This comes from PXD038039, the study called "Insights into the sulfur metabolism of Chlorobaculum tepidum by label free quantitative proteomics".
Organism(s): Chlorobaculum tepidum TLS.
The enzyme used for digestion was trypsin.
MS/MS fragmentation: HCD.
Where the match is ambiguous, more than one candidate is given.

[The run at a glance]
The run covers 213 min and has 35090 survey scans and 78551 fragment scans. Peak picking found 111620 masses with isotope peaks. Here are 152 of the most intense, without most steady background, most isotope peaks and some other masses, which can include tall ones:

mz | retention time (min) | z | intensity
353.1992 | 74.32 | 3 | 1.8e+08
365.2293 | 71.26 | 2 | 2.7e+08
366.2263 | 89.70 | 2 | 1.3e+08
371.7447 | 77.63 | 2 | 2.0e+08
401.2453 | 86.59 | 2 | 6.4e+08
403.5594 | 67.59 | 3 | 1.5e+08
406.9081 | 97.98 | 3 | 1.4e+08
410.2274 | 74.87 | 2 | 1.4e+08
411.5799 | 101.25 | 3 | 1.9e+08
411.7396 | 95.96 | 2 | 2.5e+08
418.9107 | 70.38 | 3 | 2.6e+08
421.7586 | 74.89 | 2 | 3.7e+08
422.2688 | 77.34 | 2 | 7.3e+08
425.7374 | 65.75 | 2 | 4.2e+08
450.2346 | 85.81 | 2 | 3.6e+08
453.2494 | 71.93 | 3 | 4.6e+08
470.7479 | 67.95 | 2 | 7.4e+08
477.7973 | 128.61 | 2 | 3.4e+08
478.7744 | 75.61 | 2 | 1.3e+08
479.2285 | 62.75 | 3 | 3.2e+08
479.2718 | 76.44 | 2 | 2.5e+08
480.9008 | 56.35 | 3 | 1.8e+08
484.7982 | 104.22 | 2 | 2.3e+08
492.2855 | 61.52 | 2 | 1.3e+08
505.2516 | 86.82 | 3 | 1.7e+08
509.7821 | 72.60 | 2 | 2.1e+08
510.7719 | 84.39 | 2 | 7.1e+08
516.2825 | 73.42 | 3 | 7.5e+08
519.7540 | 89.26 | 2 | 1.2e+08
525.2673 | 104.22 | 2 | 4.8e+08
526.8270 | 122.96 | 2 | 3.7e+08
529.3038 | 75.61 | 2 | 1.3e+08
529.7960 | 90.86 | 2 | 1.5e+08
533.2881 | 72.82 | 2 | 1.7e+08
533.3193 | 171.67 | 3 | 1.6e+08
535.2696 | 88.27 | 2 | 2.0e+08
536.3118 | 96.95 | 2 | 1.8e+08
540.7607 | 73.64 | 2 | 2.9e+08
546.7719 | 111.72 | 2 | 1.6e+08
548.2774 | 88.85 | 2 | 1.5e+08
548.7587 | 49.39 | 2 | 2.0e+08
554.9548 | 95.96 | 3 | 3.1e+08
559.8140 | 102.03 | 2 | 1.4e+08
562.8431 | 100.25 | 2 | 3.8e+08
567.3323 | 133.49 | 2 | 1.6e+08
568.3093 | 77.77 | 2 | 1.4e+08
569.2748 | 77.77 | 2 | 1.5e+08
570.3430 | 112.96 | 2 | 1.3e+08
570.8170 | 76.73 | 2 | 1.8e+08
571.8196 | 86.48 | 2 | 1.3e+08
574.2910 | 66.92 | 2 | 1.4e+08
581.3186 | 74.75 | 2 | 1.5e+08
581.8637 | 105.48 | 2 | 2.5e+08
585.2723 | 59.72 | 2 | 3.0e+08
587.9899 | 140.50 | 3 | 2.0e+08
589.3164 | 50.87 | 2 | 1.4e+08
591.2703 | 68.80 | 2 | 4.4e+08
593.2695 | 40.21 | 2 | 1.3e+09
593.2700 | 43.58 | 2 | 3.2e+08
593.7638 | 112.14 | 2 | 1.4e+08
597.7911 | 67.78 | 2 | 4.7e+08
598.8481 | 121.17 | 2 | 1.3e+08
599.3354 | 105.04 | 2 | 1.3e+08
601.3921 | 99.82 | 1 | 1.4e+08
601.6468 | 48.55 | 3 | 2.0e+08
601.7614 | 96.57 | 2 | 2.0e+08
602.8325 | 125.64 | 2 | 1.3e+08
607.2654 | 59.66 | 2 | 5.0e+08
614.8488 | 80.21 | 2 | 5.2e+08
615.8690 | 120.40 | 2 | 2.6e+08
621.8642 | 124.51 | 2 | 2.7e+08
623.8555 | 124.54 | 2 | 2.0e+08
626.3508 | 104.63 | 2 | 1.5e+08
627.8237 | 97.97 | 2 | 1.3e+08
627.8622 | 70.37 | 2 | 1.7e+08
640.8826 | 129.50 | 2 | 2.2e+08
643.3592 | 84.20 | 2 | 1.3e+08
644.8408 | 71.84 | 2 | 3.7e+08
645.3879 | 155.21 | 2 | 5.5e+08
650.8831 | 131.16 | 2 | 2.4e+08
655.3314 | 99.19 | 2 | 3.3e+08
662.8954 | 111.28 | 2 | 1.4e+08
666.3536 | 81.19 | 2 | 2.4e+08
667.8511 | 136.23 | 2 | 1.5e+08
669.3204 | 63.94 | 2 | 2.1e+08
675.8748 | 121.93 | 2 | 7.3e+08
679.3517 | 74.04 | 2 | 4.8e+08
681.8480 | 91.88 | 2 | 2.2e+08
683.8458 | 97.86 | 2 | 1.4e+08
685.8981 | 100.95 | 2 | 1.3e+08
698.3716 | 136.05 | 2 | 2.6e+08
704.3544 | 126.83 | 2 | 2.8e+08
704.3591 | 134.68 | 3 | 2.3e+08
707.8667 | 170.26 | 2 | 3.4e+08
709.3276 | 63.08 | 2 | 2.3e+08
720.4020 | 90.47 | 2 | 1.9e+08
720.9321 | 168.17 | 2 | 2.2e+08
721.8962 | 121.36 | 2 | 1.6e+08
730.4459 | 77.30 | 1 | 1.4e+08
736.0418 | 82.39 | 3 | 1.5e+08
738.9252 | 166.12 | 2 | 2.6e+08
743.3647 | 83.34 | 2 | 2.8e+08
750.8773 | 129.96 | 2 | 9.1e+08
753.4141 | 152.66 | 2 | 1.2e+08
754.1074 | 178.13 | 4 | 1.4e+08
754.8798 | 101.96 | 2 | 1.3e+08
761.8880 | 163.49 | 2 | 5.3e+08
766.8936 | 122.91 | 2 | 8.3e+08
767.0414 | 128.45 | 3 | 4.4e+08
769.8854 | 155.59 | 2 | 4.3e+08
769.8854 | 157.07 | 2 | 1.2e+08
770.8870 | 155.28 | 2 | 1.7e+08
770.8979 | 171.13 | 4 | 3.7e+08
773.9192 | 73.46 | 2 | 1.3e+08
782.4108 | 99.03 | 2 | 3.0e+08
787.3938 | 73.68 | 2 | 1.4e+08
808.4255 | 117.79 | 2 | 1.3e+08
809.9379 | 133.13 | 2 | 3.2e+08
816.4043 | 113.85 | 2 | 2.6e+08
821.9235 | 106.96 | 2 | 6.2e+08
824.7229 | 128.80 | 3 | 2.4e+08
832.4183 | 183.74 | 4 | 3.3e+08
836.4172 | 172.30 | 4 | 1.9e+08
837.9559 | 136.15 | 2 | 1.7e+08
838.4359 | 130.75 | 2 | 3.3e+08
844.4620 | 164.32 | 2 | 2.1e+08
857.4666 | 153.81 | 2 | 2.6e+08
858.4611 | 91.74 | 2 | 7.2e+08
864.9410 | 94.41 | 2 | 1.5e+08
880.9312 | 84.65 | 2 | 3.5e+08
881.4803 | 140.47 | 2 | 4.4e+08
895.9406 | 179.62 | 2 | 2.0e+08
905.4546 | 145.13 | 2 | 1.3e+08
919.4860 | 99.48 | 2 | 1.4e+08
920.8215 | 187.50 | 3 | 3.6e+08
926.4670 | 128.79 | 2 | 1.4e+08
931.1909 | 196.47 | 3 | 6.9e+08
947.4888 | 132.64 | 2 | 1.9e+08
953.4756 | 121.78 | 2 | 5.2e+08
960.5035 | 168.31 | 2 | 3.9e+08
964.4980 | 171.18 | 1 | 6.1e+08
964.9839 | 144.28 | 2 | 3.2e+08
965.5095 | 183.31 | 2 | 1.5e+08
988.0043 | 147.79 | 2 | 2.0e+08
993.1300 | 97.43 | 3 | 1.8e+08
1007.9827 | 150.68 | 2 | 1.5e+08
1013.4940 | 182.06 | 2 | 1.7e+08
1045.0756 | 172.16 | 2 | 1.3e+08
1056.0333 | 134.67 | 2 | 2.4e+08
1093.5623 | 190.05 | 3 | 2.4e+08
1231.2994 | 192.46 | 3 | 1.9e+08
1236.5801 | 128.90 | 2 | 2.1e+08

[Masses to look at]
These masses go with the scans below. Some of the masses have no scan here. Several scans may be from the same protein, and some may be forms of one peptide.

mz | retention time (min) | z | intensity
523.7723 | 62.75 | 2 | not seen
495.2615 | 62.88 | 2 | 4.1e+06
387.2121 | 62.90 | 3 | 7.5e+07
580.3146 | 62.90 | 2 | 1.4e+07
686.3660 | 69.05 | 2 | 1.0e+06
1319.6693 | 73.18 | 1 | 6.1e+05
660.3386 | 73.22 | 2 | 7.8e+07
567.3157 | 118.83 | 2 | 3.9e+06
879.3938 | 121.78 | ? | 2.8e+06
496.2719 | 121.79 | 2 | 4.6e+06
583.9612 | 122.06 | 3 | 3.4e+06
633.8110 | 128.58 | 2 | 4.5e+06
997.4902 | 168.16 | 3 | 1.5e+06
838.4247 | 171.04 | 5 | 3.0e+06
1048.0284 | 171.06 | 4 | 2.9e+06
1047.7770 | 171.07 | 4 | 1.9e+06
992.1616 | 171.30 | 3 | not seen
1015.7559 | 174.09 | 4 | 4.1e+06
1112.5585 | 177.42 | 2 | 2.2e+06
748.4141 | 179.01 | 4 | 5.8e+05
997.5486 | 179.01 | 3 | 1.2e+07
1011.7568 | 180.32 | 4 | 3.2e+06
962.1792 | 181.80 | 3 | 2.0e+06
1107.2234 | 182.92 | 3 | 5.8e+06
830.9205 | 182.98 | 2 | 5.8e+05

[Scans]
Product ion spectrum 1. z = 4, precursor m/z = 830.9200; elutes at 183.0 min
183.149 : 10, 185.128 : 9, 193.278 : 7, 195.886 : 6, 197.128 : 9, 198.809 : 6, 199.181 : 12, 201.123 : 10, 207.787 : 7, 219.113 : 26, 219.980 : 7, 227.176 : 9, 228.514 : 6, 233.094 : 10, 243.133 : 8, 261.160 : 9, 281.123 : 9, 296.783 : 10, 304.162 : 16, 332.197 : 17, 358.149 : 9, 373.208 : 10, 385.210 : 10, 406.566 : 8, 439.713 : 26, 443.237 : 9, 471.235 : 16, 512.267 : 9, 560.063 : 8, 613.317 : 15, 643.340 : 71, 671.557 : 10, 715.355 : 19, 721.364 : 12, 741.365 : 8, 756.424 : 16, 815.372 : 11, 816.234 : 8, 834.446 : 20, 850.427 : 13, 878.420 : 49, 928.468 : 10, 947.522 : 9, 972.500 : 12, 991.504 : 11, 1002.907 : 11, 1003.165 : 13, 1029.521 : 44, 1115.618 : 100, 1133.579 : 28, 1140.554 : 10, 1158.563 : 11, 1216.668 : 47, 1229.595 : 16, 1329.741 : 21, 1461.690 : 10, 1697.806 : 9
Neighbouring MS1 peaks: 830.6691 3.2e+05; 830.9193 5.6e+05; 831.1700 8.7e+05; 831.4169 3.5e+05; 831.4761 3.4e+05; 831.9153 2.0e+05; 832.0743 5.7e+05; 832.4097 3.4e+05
Peak labels: 304.16 [y2 +ER], 643.34 [y5 +PIE], 756.42 [y6 +I], 443.24 [y7^2 +E], 972.50 [y8 +S], 1029.52 [y9 +G], 1158.56 [y10 +E], 1229.60 [y11 +A], 1461.69 [y13 +TM], 358.15 [b3 +YHG], 471.24 [b4 +L], 715.36 [b6 +PF], 878.42 [b7 +Y], 439.71 [b7^2], 991.50 [b8 +I], 1133.58 [b10 +AA], 1140.55 [y10-H2O], 850.43 [a7], 185.13 [internal-IA], 197.13 [internal-PV], 233.09 [internal-TM], 243.13 [internal-EI], 385.21 [internal-PVST], 613.32 [internal-PVSTID]
Interpretation: YHGLPFYIAAPVSTIDITMAEGSEIPIEER picked at isotope +1
Probability correct: 99%
Protein: Methylthioribose-1-phosphate isomerase (mtnA, Q8KBH1)

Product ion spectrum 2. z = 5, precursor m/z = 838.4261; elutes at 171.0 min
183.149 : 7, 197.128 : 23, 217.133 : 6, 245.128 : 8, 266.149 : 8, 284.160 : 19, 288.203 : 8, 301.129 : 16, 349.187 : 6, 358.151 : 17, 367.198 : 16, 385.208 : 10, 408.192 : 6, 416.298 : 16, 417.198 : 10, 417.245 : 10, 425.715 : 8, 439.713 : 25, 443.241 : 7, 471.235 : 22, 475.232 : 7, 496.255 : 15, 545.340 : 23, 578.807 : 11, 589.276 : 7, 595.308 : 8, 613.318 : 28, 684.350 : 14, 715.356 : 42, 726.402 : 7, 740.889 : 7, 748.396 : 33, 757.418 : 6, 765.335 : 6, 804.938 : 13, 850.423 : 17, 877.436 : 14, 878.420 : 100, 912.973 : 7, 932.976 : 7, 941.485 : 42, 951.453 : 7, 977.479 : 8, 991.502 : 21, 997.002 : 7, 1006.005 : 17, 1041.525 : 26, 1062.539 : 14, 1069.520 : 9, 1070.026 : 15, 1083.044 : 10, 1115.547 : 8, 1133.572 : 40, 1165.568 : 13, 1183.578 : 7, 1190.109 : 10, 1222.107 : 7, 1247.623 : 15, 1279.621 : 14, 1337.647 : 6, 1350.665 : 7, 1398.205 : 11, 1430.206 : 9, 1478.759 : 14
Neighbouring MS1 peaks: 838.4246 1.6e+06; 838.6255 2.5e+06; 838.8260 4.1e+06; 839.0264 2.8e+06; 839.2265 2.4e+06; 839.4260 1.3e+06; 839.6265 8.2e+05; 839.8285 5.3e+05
Peak labels: 416.30 [y3 +LRK], 545.34 [y4 +E], 757.42 [y6 +PD], 578.81 [y9^2 +ERN], 748.40 [y12^2 +PIE], 804.94 [y13^2 +I], 912.97 [y15^2 +SE], 941.49 [y16^2 +G], 1006.01 [y17^2 +E], 1041.53 [y18^2 +A], 1165.57 [y20^2 +TM(ox)], 1222.11 [y21^2 +I], 1279.62 [y22^2 +D], 1430.21 [y25^2 +STI], 301.13 [b2 +YH], 358.15 [b3 +G], 471.24 [b4 +L], 715.36 [b6 +PF], 878.42 [b7 +Y], 439.71 [b7^2], 991.50 [b8 +I], 496.26 [b8^2], 1062.54 [b9 +A], 1133.57 [b10 +A], 1478.76 [y12-NH3], 932.98 [y16-NH3^2], 997.00 [y17-H2O^2], 1190.11 [y21-CH4SO^2], 1247.62 [y22-CH4SO^2], 1398.21 [y25-CH4SO^2], 443.24 [a4], 850.42 [a7], 197.13 [internal-PV], 217.13 [internal-PF-CO], 245.13 [internal-PF], 266.15 [internal-PVS-H2O], 284.16 [internal-PVS], 385.21 [internal-PVST], 408.19 [internal-PFY], 417.20 [internal-STID], 613.32 [internal-PVSTID]
Interpretation: YHGLPFYIAAPVSTIDITM(ox)AEGSEIPIEERNPDELRK
Probability correct: 99%
Protein: Methylthioribose-1-phosphate isomerase (mtnA, Q8KBH1)

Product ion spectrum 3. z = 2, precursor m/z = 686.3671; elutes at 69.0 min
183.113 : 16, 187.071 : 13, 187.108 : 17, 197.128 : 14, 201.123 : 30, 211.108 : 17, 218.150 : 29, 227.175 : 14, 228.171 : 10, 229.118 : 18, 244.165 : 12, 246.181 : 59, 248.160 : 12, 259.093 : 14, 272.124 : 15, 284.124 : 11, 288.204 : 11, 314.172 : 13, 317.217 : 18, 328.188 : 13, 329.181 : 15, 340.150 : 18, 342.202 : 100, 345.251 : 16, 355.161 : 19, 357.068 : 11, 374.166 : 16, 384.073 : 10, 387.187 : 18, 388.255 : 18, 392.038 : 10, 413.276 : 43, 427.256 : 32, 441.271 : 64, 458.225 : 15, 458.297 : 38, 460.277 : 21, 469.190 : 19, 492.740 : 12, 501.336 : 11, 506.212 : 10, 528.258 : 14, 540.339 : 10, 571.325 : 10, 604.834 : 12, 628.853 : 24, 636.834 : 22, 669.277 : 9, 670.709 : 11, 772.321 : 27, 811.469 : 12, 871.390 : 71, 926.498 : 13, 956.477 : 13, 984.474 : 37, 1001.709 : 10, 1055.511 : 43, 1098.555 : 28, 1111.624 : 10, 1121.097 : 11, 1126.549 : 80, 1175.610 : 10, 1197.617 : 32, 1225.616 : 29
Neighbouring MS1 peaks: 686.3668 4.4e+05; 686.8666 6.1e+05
Peak labels: 246.18 [y2 +VK], 317.22 [y3 +A], 388.26 [y4 +A], 501.34 [y5 +I], 628.85 [y12^2], 187.07 [b2 +DA], 772.32 [b7], 871.39 [b8 +V], 984.47 [b9 +I], 492.74 [b9^2], 1055.51 [b10 +A], 1126.55 [b11 +A], 1225.62 [b12 +V], 228.17 [y2-H2O], 956.48 [a9], 1098.56 [a11], 1197.62 [a12], 342.20 [internal-EVI]
Interpretation: DAANRDEVIAAVK
Probability correct: 99%
Protein: Exopolyphosphatase, putative (CT0099, Q8KG69)

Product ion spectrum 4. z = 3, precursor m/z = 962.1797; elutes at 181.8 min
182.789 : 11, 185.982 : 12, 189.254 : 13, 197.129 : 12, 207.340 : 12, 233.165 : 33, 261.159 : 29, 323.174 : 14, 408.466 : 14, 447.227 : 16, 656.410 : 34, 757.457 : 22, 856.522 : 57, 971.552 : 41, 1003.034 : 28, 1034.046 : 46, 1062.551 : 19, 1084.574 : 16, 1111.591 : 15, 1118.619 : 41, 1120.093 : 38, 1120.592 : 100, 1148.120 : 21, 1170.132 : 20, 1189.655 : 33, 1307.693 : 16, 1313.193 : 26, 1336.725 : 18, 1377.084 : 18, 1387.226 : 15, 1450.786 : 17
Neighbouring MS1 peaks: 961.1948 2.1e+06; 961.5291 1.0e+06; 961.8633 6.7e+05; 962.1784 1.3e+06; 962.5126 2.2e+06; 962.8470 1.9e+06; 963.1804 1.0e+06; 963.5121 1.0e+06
Peak labels: no assignments
Interpretation: not identified

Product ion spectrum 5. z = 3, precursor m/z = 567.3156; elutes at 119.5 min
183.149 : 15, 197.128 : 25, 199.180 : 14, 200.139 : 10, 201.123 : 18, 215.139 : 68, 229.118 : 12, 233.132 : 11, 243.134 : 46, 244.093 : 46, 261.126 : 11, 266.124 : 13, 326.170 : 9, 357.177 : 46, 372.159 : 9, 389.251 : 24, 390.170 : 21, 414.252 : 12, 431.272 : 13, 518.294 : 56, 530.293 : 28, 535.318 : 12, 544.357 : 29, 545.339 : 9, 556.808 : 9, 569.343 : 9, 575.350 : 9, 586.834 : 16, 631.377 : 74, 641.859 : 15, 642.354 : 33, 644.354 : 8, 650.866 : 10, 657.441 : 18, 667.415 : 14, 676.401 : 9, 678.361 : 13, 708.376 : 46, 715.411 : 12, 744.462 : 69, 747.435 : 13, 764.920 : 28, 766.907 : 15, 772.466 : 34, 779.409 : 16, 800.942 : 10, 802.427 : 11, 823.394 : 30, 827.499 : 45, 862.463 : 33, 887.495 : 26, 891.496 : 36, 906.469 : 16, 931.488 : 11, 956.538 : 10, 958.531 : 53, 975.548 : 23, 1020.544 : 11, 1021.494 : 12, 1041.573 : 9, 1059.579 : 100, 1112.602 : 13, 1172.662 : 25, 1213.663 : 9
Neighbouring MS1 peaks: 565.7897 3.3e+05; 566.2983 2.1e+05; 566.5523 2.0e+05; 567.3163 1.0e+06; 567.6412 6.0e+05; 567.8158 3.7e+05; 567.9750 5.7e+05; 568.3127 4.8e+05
Peak labels: no assignments
Interpretation: no reliable match
Part of the spectrum fits: LEM(ox)LLETLR, 2+, precursor 567.32. Ions: 243.13 [b2], 389.25 [y3], 390.17 [b3], 518.29 [y4], 631.38 [y5], 744.46 [y6], 891.50 [y7], 1020.54 [y8]

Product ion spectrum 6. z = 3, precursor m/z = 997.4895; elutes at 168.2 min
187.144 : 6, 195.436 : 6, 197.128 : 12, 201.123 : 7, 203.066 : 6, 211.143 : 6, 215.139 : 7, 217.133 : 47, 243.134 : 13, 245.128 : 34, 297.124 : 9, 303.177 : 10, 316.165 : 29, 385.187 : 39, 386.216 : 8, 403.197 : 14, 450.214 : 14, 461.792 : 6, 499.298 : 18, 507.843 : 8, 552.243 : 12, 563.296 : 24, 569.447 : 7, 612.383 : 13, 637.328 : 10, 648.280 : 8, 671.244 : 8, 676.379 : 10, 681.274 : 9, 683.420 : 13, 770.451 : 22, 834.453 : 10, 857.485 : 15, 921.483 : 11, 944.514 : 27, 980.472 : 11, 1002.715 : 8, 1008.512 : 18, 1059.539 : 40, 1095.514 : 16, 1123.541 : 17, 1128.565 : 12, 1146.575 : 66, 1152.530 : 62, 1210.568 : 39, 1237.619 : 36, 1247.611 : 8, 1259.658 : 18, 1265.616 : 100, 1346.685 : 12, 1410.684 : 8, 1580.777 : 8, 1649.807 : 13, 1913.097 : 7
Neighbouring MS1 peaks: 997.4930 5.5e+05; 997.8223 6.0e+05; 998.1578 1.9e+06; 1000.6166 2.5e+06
Peak labels: 303.18 [y2 +QR], 450.21 [y3 +M(ox)], 563.30 [y4 +L], 676.38 [y5 +I], 834.45 [y7 +SA], 921.48 [y8 +S], 1008.51 [y9 +S], 1123.54 [y10 +D], 1210.57 [y11 +S], 1410.68 [y13 +SI], 215.14 [b2 +LT], 980.47 [b8], 1095.51 [b9 +D], 1152.53 [b10 +G], 1265.62 [b11 +I], 1580.78 [b14 +PFA], 386.22 [y3-CH4SO], 499.30 [y4-CH4SO], 612.38 [y5-CH4SO], 683.42 [y6-CH4SO], 770.45 [y7-CH4SO], 857.49 [y8-CH4SO], 944.51 [y9-CH4SO], 1059.54 [y10-CH4SO], 1146.58 [y11-CH4SO], 1259.66 [y12-CH4SO], 1346.69 [y13-CH4SO], 197.13 [b2-H2O], 1247.61 [b11-H2O], 1649.81 [b15-H2O], 187.14 [a2], 1237.62 [a11], 201.12 [internal-SI], 203.07 [internal-SD], 211.14 [internal-IP], 217.13 [internal-PF-CO], 243.13 [internal-EL], 245.13 [internal-PF], 316.17 [internal-PFA], 403.20 [internal-PFAS]
Interpretation: LTAWELEHDGIPFASISDSSSAILM(ox)QR
Probability correct: 99%
Protein: Methylthioribose-1-phosphate isomerase (mtnA, Q8KBH1)

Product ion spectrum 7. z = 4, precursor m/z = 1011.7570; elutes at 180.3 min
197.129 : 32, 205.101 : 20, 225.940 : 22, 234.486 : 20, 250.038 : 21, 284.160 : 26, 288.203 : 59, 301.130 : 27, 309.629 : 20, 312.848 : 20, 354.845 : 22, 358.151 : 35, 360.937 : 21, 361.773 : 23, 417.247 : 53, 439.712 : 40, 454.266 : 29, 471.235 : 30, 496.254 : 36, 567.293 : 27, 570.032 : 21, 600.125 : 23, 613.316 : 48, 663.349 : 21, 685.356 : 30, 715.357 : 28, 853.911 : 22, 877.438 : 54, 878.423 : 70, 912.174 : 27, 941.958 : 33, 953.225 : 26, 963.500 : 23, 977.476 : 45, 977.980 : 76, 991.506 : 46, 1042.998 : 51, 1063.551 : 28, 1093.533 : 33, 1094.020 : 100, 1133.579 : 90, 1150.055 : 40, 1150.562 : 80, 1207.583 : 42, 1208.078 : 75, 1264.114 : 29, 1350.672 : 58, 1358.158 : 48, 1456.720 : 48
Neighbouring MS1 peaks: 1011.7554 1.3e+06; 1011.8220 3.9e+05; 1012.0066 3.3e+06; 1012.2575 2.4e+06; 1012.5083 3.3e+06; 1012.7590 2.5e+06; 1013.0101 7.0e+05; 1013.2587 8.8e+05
Against scan 2, this peptide measures about 144.10 Da lighter. The peaks in common include scan 2's b3, b4, b6, b7, b7^2, b8, b8^2 and b10. Moved by the same mass, divided by the ion's charge: scan 2's y20^2 to 1093.53 (y19^2 here), y21^2 to 1150.06 (y20^2 here), y22^2 to 1207.58 (y21^2 here), y25^2 to 1358.16 (y24^2 here).
Peak labels: 288.20 [y2 +LR], 417.25 [y3 +E], 877.44 [y15^2], 941.96 [y16^2 +E], 977.48 [y17^2 +A], 1043.00 [y18^2 +M], 1093.53 [y19^2 +T], 1150.06 [y20^2 +I], 1207.58 [y21^2 +D], 1264.11 [y22^2 +I], 1358.16 [y24^2 +ST], 301.13 [b2 +YH], 358.15 [b3 +G], 471.24 [b4 +L], 715.36 [b6 +PF], 878.42 [b7 +Y], 439.71 [b7^2], 991.51 [b8 +I], 496.25 [b8^2], 1133.58 [b10 +AA], 567.29 [b10^2], 1350.67 [y11-NH3], 197.13 [internal-PV], 284.16 [internal-PVS], 613.32 [internal-PVSTID], 663.35 [internal-PFYIAA], 977.98 [y17^2 iso1], 1150.56 [y20^2 iso1], 1208.08 [y21^2 iso1]
Interpretation: YHGLPFYIAAPVSTIDITMAEGSEIPIEERNPDELR
Probability correct: 99%
Protein: Methylthioribose-1-phosphate isomerase (mtnA, Q8KBH1)

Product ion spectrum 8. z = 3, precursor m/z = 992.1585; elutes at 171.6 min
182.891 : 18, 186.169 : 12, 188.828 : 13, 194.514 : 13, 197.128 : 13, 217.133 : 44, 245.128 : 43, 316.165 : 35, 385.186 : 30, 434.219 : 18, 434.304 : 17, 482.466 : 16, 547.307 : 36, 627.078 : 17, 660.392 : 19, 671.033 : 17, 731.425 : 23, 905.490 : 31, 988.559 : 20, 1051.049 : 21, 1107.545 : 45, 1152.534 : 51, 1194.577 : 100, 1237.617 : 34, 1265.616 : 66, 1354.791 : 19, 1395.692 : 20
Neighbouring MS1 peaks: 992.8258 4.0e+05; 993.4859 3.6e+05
Against scan 6, this peptide measures about 15.99 Da lighter. Shared peaks include that scan's b10 and b11. Shifted by that mass: scan 6's y3 to 434.22, y4 to 547.31, y5 to 660.39, y8 to 905.49, y10 to 1107.55.
Peak labels: 434.22 [y3 +MQR], 547.31 [y4 +L], 660.39 [y5 +I], 731.43 [y6 +A], 905.49 [y8 +SS], 1107.55 [y10 +DS], 1194.58 [y11 +S], 1152.53 [b10], 1265.62 [b11 +I], 197.13 [b2-H2O], 1237.62 [a11], 217.13 [internal-PF-CO], 245.13 [internal-PF], 316.17 [internal-PFA]
Interpretation: LTAWELEHDGIPFASISDSSSAILMQR
Probability correct: 90%
Protein: Methylthioribose-1-phosphate isomerase (mtnA, Q8KBH1)

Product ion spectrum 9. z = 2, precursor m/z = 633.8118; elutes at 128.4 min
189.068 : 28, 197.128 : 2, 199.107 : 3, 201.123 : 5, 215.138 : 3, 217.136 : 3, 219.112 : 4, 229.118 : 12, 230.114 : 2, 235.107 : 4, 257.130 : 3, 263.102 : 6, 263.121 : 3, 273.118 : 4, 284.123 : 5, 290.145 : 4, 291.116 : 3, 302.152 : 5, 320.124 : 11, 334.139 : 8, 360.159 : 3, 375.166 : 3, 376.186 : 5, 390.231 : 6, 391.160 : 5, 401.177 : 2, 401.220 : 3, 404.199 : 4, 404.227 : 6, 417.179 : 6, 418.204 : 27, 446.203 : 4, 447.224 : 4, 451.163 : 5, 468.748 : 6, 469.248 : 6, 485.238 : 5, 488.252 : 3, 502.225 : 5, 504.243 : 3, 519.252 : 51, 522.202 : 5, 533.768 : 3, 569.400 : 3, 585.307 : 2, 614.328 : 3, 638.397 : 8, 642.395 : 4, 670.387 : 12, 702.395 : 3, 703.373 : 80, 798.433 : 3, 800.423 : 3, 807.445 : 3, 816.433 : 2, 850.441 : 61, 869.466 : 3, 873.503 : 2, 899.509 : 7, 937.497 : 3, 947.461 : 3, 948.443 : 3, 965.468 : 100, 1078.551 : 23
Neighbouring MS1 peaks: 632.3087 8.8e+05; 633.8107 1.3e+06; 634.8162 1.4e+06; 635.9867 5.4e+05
Peak labels: 290.15 [y2 +DR], 418.20 [y4 +GA], 519.25 [y5 +T], 703.37 [y7 +AI], 850.44 [y8 +F], 965.47 [y9 +D], 1078.55 [y10 +I], 189.07 [b2 +GM], 302.15 [b3 +I], 417.18 [b4 +D], 273.12 [y2-NH3], 401.18 [y4-NH3], 502.23 [y5-NH3], 614.33 [y6-H2O], 947.46 [y9-H2O], 948.44 [y9-NH3], 197.13 [internal-IT-H2O], 201.12 [internal-ID-CO], 215.14 [internal-IT], 219.11 [internal-FA], 229.12 [internal-ID], 230.11 [internal-TGA], 235.11 [internal-DF-CO], 263.10 [internal-DF], 334.14 [internal-DFA], 360.16 [internal-MID], 376.19 [internal-IDF], 447.22 [internal-IDFA]
Interpretation: GMIDFAITGADR
Probability correct: 99%
Protein: Methylthioribose-1-phosphate isomerase (mtnA, Q8KBH1)

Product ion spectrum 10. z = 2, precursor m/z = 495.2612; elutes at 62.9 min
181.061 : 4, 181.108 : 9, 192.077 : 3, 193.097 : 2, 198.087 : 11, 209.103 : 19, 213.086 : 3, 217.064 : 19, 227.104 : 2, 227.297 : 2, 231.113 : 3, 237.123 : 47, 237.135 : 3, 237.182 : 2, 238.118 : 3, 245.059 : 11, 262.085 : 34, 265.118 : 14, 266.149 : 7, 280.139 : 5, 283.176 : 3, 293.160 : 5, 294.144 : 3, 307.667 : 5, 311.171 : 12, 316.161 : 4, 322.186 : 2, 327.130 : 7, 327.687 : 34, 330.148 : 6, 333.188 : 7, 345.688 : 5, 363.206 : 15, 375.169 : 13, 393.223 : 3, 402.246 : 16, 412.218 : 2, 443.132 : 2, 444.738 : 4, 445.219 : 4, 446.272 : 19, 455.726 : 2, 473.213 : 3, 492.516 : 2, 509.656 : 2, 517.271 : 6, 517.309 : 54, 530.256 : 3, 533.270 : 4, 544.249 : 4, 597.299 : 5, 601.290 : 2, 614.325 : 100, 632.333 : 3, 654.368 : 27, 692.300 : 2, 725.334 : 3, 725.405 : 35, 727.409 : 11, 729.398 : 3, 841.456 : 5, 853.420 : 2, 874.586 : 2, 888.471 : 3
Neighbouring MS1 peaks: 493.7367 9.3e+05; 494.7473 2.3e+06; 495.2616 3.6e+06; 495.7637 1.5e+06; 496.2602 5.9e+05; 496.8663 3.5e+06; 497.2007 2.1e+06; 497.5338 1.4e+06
Peak labels: 333.19 [y3 +SAR], 446.27 [y4 +I], 517.31 [y5 +A], 654.37 [y6 +H], 327.69 [y6^2], 725.41 [y7 +A], 363.21 [y7^2], 888.47 [y8 +Y], 444.74 [y8^2], 265.12 [b2 +TY], 473.21 [b4 +AH], 544.25 [b5 +A], 316.16 [y3-NH3], 237.12 [a2], 445.22 [a4], 181.11 [internal-AH-CO], 209.10 [internal-AH], 280.14 [internal-AHA], 322.19 [internal-HAI], 393.22 [internal-AHAI]
Interpretation: TYAHAISAR
Probability correct: 99%
Protein: Methylthioribose-1-phosphate isomerase (mtnA, Q8KBH1)

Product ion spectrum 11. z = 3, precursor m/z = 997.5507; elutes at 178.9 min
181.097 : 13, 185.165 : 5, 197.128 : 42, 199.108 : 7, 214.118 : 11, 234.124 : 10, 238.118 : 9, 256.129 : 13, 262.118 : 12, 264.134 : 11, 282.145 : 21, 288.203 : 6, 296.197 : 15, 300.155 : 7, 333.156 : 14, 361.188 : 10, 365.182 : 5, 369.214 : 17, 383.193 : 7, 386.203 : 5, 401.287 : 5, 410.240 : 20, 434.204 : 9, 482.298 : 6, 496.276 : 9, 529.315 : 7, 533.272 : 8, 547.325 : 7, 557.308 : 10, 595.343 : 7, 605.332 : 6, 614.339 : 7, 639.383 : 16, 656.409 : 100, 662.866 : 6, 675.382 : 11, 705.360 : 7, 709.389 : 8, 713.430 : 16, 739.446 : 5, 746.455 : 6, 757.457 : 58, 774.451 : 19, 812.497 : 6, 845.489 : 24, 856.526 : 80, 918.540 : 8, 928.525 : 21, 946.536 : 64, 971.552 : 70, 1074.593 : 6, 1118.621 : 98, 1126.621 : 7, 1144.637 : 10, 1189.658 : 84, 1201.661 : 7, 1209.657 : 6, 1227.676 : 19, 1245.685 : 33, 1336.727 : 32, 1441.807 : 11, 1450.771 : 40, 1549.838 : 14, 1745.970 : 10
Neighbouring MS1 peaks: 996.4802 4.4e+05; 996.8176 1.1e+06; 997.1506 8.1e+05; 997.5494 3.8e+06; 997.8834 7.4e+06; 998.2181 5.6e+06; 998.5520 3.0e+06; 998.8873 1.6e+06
Peak labels: 288.20 [y2 +IR], 401.29 [y3 +L], 656.41 [y6 +PGT], 757.46 [y7 +T], 856.53 [y8 +V], 971.55 [y9 +D], 1118.62 [y10 +F], 1189.66 [y11 +A], 1336.73 [y12 +F], 1450.77 [y13 +N], 1549.84 [y14 +V], 1745.97 [y16 +PV], 547.33 [b5], 675.38 [b6 +Q], 774.45 [b7 +V], 845.49 [b8 +A], 946.54 [b9 +T], 1144.64 [b11 +PT], 1245.69 [b12 +T], 1441.81 [b14 +PV], 639.38 [y6-NH3], 739.45 [y7-H2O], 529.32 [b5-H2O], 928.53 [b9-H2O], 1126.62 [b11-H2O], 1227.68 [b12-H2O], 614.34 [b12-H2O^2], 662.87 [b13-H2O^2], 746.46 [a7], 918.54 [a9], 181.10 [internal-TP-H2O], 197.13 [internal-PV], 199.11 [internal-TP], 214.12 [internal-VN], 234.12 [internal-NF-CO], 238.12 [internal-TPG-H2O], 256.13 [internal-TPG], 262.12 [internal-NF], 282.15 [internal-TPT-H2O], 296.20 [internal-PVV], 300.16 [internal-TPT], 333.16 [internal-NFA], 361.19 [internal-VNF], 369.21 [internal-VATP], 386.20 [internal-GTQV], 410.24 [internal-PVVN], 434.20 [internal-FGTQ], 482.30 [internal-PGTLI], 496.28 [internal-PTTPV], 557.31 [internal-PVVNF], 595.34 [internal-PTTPVV]
Interpretation: KIFGTQVATPTTPVVNFAFDVTPGTLIR
Probability correct: 99%
Protein: Methylthioribose-1-phosphate isomerase (mtnA, Q8KBH1)

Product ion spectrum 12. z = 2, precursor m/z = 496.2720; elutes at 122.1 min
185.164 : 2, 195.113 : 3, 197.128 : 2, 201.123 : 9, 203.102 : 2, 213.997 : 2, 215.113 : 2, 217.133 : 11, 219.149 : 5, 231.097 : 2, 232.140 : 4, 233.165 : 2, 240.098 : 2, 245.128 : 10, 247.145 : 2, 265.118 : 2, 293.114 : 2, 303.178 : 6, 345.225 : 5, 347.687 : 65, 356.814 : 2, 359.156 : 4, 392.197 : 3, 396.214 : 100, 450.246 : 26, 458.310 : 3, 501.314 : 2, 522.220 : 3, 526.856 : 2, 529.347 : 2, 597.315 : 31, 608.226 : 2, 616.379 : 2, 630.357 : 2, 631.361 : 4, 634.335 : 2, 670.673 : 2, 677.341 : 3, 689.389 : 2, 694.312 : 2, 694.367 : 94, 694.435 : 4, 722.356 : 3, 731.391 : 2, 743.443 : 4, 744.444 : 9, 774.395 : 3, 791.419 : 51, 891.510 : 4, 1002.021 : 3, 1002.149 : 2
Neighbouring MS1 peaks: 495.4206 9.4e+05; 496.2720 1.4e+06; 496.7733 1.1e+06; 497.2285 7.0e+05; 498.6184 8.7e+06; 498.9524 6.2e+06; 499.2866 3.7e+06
Peak labels: 232.14 [y2 +GR], 303.18 [y3 +A], 450.25 [y4 +F], 597.32 [y5 +F], 694.37 [y6 +P], 347.69 [y6^2], 791.42 [y7 +P], 396.21 [y7^2], 201.12 [b2 +SL], 215.11 [y2-NH3], 677.34 [y6-NH3], 774.40 [y7-NH3], 195.11 [internal-PP], 217.13 [internal-PF-CO], 245.13 [internal-PF], 392.20 [internal-PFF]
Interpretation: SLPPFFAGR
Probability correct: 99%
Protein: Exopolyphosphatase, putative (CT0099, Q8KG69)

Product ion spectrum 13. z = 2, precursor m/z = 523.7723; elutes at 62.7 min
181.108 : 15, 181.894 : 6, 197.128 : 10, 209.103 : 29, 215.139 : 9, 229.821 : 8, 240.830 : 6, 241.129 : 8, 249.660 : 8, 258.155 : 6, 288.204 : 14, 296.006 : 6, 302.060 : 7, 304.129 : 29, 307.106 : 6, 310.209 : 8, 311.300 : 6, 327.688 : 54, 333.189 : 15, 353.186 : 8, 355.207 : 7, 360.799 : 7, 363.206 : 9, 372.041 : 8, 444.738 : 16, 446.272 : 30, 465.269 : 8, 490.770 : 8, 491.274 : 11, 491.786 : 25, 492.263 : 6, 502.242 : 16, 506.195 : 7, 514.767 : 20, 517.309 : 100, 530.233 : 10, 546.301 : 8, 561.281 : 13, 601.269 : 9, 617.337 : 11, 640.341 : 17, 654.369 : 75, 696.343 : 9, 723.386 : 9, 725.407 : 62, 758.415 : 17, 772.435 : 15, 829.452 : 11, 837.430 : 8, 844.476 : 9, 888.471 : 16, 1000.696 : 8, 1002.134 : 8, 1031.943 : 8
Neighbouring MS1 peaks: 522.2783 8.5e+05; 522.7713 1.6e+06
Against scan 10, the neutral mass is about 57.02 Da heavier. Shared peaks include that scan's y4, y5, y6, y6^2, y7, y7^2, y8 and y8^2. Shifted by that mass: scan 10's b4 to 530.23 (b5 here), b5 to 601.27 (b6 here).
Peak labels: 333.19 [y3 +SAR], 446.27 [y4 +I], 517.31 [y5 +A], 654.37 [y6 +H], 327.69 [y6^2], 725.41 [y7 +A], 363.21 [y7^2], 888.47 [y8 +Y], 444.74 [y8^2], 530.23 [b5], 601.27 [b6 +A], 304.13 [b3-H2O], 696.34 [b7-H2O], 502.24 [a5], 514.77 [parent-H2O^2], 181.11 [internal-AH-CO], 209.10 [internal-AH]
Interpretation: GTYAHAISAR
Probability correct: 99%
Protein: Methylthioribose-1-phosphate isomerase (mtnA, Q8KBH1)

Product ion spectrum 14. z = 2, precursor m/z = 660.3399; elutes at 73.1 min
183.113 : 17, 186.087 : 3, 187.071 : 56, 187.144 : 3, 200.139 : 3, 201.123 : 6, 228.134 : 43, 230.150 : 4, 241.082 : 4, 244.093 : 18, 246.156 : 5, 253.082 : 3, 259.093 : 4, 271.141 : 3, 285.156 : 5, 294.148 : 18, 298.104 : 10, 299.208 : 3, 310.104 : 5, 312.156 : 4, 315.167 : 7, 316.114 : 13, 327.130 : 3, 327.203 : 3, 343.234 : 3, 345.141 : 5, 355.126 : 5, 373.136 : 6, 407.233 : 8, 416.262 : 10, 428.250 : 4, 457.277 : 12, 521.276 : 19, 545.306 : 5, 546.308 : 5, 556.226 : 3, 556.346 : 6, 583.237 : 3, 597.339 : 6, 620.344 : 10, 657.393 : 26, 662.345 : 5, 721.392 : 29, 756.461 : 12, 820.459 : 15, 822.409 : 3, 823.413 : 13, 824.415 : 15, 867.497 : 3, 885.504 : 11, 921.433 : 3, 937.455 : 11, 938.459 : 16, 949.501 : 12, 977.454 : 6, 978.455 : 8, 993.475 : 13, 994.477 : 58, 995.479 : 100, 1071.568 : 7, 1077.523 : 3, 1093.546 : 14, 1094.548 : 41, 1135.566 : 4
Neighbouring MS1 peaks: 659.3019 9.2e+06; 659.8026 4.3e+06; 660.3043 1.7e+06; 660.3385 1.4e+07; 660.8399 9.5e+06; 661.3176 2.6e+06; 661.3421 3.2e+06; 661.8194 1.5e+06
Peak labels: 246.16 [y2 +AR], 416.26 [y4 +GL], 545.31 [y5 +E], 822.41 [y7 +YN], 993.48 [y9 +GN], 228.13 [b3 +GAV], 327.20 [b4 +V], 200.14 [a3], 299.21 [a4]
Interpretation: GAVVGNYNEGLAR
Probability correct: 90%
Protein: Methylthioribose-1-phosphate isomerase (mtnA, Q8KBH1)
Probably co-isolated: GEGEEVTVNLM(ox)K, 2+, precursor 661.32. Ions: 187.07 [b2], 244.09 [b3], 294.15 [y2], 373.14 [b4], 407.23 [y3], 521.28 [y4], 620.34 [y5], 721.39 [y6], 820.46 [y7], 949.50 [y8], 1135.57 [y10]

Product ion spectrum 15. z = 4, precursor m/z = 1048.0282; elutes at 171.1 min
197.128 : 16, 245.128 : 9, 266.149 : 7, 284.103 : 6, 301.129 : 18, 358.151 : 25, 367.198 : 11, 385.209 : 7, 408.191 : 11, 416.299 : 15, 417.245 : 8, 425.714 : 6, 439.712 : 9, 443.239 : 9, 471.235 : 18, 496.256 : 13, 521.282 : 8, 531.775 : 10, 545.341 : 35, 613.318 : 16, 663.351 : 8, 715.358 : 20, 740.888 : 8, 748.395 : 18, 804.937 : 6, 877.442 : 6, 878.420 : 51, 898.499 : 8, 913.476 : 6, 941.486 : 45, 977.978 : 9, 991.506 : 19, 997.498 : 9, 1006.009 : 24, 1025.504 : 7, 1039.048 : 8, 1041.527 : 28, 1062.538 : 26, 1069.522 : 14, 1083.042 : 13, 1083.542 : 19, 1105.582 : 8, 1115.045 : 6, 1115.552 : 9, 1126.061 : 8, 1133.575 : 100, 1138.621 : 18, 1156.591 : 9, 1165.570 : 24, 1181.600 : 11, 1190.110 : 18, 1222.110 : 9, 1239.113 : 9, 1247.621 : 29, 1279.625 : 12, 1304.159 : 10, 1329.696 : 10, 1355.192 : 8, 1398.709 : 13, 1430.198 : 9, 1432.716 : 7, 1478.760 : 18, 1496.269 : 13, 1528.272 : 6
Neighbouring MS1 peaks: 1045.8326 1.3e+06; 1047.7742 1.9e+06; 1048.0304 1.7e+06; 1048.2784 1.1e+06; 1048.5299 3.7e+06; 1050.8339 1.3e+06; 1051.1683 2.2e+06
Peak labels: 416.30 [y3 +LRK], 545.34 [y4 +E], 748.40 [y12^2], 804.94 [y13^2 +I], 941.49 [y16^2 +GSE], 1006.01 [y17^2 +E], 1041.53 [y18^2 +A], 1115.05 [y19^2 +M(ox)], 1165.57 [y20^2 +T], 1222.11 [y21^2 +I], 1279.63 [y22^2 +D], 1430.20 [y25^2 +STI], 1528.27 [y27^2 +PV], 301.13 [b2 +YH], 358.15 [b3 +G], 471.24 [b4 +L], 715.36 [b6 +PF], 878.42 [b7 +Y], 439.71 [b7^2], 991.51 [b8 +I], 496.26 [b8^2], 1062.54 [b9 +A], 531.78 [b9^2], 1133.58 [b10 +A], 1329.70 [b12 +PV], 1478.76 [y12-NH3], 997.50 [y17-NH3^2], 1083.04 [y19-CH4SO^2], 1190.11 [y21-CH4SO^2], 1247.62 [y22-CH4SO^2], 1496.27 [y27-CH4SO^2], 443.24 [a4], 1105.58 [a10], 197.13 [internal-PV], 245.13 [internal-PF], 385.21 [internal-PVST], 408.19 [internal-PFY], 613.32 [internal-PVSTID], 663.35 [internal-PFYIAA], 1083.54 [y19-CH4SO^2 iso1], 1115.55 [y19^2 iso1]
Interpretation: YHGLPFYIAAPVSTIDITM(ox)AEGSEIPIEERNPDELRK picked at isotope +1
Probability correct: 99%
Protein: Methylthioribose-1-phosphate isomerase (mtnA, Q8KBH1)

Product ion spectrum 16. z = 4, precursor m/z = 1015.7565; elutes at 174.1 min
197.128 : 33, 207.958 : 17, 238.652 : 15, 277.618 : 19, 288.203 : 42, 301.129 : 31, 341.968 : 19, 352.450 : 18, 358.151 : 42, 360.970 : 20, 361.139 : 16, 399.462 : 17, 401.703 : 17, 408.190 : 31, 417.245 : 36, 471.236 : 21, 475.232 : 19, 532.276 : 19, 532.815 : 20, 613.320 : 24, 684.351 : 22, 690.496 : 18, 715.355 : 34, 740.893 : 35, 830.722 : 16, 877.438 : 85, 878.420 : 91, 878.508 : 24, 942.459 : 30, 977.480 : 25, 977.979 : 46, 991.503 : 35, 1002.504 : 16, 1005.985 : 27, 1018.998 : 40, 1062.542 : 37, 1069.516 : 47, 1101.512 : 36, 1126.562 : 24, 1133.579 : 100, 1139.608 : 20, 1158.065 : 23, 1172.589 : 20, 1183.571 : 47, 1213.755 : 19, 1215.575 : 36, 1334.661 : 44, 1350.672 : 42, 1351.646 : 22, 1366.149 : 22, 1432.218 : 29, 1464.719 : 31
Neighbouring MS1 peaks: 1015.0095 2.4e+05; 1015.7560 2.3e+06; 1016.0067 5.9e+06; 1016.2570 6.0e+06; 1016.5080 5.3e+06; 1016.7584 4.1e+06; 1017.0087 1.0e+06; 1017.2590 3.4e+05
Relative to scan 7, this peptide measures about 16.00 Da heavier. Recurring here: that scan's b6, b7, b8, b10, y2, y3, y15^2 and y17^2. Shifted by that mass, divided by the ion's charge: that scan's y19^2 to 1101.51, y20^2 to 1158.07, y21^2 to 1215.58, y24^2 to 1366.15.
Peak labels: 288.20 [y2 +LR], 417.25 [y3 +E], 532.28 [y4 +D], 684.35 [y11^2], 740.89 [y12^2 +I], 877.44 [y15^2 +GSE], 977.48 [y17^2 +AE], 1101.51 [y19^2 +TM(ox)], 1158.07 [y20^2 +I], 1215.58 [y21^2 +D], 1366.15 [y24^2 +STI], 301.13 [b2 +YH], 358.15 [b3 +G], 471.24 [b4 +L], 715.36 [b6 +PF], 878.42 [b7 +Y], 991.50 [b8 +I], 1062.54 [b9 +A], 1133.58 [b10 +A], 1350.67 [y11-NH3], 1069.52 [y19-CH4SO^2], 1183.57 [y21-CH4SO^2], 197.13 [internal-PV], 408.19 [internal-PFY], 613.32 [internal-PVSTID], 977.98 [y17^2 iso1]
Interpretation: YHGLPFYIAAPVSTIDITM(ox)AEGSEIPIEERNPDELR
Probability correct: 99%
Protein: Methylthioribose-1-phosphate isomerase (mtnA, Q8KBH1)

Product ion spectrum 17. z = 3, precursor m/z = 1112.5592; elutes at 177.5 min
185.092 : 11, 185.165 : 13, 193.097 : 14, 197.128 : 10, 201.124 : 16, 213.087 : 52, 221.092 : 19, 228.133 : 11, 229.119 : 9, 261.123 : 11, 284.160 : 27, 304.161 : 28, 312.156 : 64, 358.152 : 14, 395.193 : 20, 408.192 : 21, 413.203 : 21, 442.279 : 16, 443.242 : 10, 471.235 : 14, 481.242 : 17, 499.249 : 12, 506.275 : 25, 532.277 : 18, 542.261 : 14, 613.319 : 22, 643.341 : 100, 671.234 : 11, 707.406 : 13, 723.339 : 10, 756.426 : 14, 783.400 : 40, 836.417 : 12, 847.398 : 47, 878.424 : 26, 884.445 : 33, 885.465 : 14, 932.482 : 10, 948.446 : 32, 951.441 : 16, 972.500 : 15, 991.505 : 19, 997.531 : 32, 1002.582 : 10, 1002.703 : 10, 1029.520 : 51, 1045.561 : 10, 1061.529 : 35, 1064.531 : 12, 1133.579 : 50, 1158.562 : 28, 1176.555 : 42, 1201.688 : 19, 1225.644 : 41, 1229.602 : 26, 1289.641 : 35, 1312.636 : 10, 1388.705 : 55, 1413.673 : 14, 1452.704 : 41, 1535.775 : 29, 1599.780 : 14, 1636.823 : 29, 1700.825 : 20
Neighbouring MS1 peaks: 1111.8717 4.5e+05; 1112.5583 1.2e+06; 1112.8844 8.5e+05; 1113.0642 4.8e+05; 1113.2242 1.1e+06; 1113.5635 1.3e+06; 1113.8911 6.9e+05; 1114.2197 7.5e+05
Compared with scan 16, this peptide measures about 724.34 Da lighter. Shared peaks include that scan's b3, b4, b7, b8 and b10.
Peak labels: 304.16 [y2 +ER], 643.34 [y5 +PIE], 756.43 [y6 +I], 885.47 [y7 +E], 443.24 [y7^2], 972.50 [y8 +S], 1029.52 [y9 +G], 1158.56 [y10 +E], 1229.60 [y11 +A], 358.15 [b3 +YHG], 471.24 [b4 +L], 878.42 [b7 +PFY], 991.51 [b8 +I], 1133.58 [b10 +AA], 1312.64 [y12-CH4SO], 284.16 [internal-PVS], 408.19 [internal-PFY], 613.32 [internal-PVSTID]
Interpretation: YHGLPFYIAAPVSTIDITM(ox)AEGSEIPIEER
Probability correct: 90%
Protein: Methylthioribose-1-phosphate isomerase (mtnA, Q8KBH1)

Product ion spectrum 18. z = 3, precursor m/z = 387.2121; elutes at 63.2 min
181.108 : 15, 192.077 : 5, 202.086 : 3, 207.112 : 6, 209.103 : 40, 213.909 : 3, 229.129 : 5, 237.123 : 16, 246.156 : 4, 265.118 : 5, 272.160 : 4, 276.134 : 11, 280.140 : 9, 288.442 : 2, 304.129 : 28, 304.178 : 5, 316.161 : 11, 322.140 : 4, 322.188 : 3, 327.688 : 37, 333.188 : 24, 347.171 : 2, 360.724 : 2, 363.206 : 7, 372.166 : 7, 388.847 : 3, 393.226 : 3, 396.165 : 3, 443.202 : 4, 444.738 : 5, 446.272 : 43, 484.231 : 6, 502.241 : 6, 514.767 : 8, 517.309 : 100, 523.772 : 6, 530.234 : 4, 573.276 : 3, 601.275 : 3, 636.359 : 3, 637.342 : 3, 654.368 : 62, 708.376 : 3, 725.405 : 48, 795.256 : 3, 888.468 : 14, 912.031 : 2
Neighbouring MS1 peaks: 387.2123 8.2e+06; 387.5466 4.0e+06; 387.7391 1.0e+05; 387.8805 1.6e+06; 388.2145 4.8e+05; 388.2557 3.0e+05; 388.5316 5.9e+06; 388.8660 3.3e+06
Against scan 13, the neutral mass is about 113.08 Da heavier. Recurring here: that scan's y4, y5, y6, y6^2, y7, y7^2, y8 and y8^2.
Peak labels: 246.16 [y2 +AR], 333.19 [y3 +S], 446.27 [y4 +I], 517.31 [y5 +A], 654.37 [y6 +H], 327.69 [y6^2], 725.41 [y7 +A], 363.21 [y7^2], 888.47 [y8 +Y], 444.74 [y8^2], 523.77 [y10^2 +GT], 272.16 [b3 +IGT], 229.13 [y2-NH3], 316.16 [y3-NH3], 636.36 [y6-H2O], 637.34 [y6-NH3], 708.38 [y7-NH3], 514.77 [y10-H2O^2], 181.11 [internal-AH-CO], 209.10 [internal-AH], 237.12 [internal-TY-CO], 265.12 [internal-TY], 280.14 [internal-AHA], 304.13 [internal-GTY-H2O], 322.14 [internal-GTY], 322.19 [internal-HAI], 372.17 [internal-YAH], 393.23 [internal-AHAI], 443.20 [internal-YAHA]
Interpretation: IGTYAHAISAR
Probability correct: 99%
Protein: Methylthioribose-1-phosphate isomerase (mtnA, Q8KBH1)

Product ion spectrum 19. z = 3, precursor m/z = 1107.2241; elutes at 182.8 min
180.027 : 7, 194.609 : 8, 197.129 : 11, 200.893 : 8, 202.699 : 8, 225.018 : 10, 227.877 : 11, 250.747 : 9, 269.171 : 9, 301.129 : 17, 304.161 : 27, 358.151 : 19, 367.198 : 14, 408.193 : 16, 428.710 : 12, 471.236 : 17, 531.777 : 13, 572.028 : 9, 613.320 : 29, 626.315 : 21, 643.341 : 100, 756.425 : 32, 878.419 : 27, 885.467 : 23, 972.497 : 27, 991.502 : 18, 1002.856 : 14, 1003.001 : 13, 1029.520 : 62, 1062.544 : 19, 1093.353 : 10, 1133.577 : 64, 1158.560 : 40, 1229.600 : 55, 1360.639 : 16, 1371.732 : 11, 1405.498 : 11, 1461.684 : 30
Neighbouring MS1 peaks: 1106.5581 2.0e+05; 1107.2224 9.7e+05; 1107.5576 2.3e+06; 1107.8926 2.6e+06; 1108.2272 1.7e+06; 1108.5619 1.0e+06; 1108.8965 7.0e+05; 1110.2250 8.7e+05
Against scan 17, the neutral mass is about 16.01 Da lighter. Recurring here: that scan's y2, y5, y6, y7, y8, y9, y10 and y11.
Peak labels: 304.16 [y2 +ER], 643.34 [y5 +PIE], 756.43 [y6 +I], 885.47 [y7 +E], 972.50 [y8 +S], 1029.52 [y9 +G], 1158.56 [y10 +E], 1229.60 [y11 +A], 1360.64 [y12 +M], 1461.68 [y13 +T], 301.13 [b2 +YH], 358.15 [b3 +G], 471.24 [b4 +L], 878.42 [b7 +PFY], 991.50 [b8 +I], 1062.54 [b9 +A], 531.78 [b9^2], 1133.58 [b10 +A], 626.32 [y5-NH3], 197.13 [internal-PV], 408.19 [internal-PFY], 613.32 [internal-PVSTID]
Interpretation: YHGLPFYIAAPVSTIDITMAEGSEIPIEER
Probability correct: 99%
Protein: Methylthioribose-1-phosphate isomerase (mtnA, Q8KBH1)

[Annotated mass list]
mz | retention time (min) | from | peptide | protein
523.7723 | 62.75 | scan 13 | GTYAHAISAR | mtnA
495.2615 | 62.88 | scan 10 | TYAHAISAR | mtnA
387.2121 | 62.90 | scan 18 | IGTYAHAISAR | mtnA
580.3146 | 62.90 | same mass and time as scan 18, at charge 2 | IGTYAHAISAR | mtnA
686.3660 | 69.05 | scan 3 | DAANRDEVIAAVK | Exopolyphosphatase, putative (Q8KG69)
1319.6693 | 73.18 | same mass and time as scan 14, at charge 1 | GAVVGNYNEGLAR | mtnA
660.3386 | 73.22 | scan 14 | GAVVGNYNEGLAR | mtnA
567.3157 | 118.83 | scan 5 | no label | -
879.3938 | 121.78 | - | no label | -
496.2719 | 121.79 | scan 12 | SLPPFFAGR | Exopolyphosphatase, putative (Q8KG69)
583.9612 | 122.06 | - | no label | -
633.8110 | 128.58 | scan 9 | GMIDFAITGADR | mtnA
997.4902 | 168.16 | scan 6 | LTAWELEHDGIPFASISDSSSAILM(ox)QR | mtnA
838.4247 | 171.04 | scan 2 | YHGLPFYIAAPVSTIDITM(ox)AEGSEIPIEERNPDELRK | mtnA
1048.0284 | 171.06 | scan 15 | YHGLPFYIAAPVSTIDITM(ox)AEGSEIPIEERNPDELRK picked at isotope +1 | mtnA
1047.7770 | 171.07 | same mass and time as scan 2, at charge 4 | YHGLPFYIAAPVSTIDITM(ox)AEGSEIPIEERNPDELRK | mtnA
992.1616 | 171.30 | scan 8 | LTAWELEHDGIPFASISDSSSAILMQR | mtnA
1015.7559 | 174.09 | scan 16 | YHGLPFYIAAPVSTIDITM(ox)AEGSEIPIEERNPDELR | mtnA
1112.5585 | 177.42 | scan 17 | YHGLPFYIAAPVSTIDITM(ox)AEGSEIPIEER | mtnA
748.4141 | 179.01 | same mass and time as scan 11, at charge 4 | KIFGTQVATPTTPVVNFAFDVTPGTLIR | mtnA
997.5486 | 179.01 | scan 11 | KIFGTQVATPTTPVVNFAFDVTPGTLIR | mtnA
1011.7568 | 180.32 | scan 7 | YHGLPFYIAAPVSTIDITMAEGSEIPIEERNPDELR | mtnA
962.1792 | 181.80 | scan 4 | no label | -
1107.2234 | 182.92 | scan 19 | YHGLPFYIAAPVSTIDITMAEGSEIPIEER | mtnA
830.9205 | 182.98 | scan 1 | YHGLPFYIAAPVSTIDITMAEGSEIPIEER picked at isotope +1 | mtnA

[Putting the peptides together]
- Scans 1, 2, 6, 7, 8, 9, 10, 11, 13, 14, 15, 16, 17, 18 and 19: 10 peptides of Methylthioribose-1-phosphate isomerase (mtnA, Q8KBH1). These scans cover residues 208-246, 257-331 and 338-350 of its 354 residues.
- Scans 3 and 12: 2 peptides of Exopolyphosphatase, putative (CT0099, Q8KG69). These scans cover residues 103-115 and 211-219 of its 330 residues.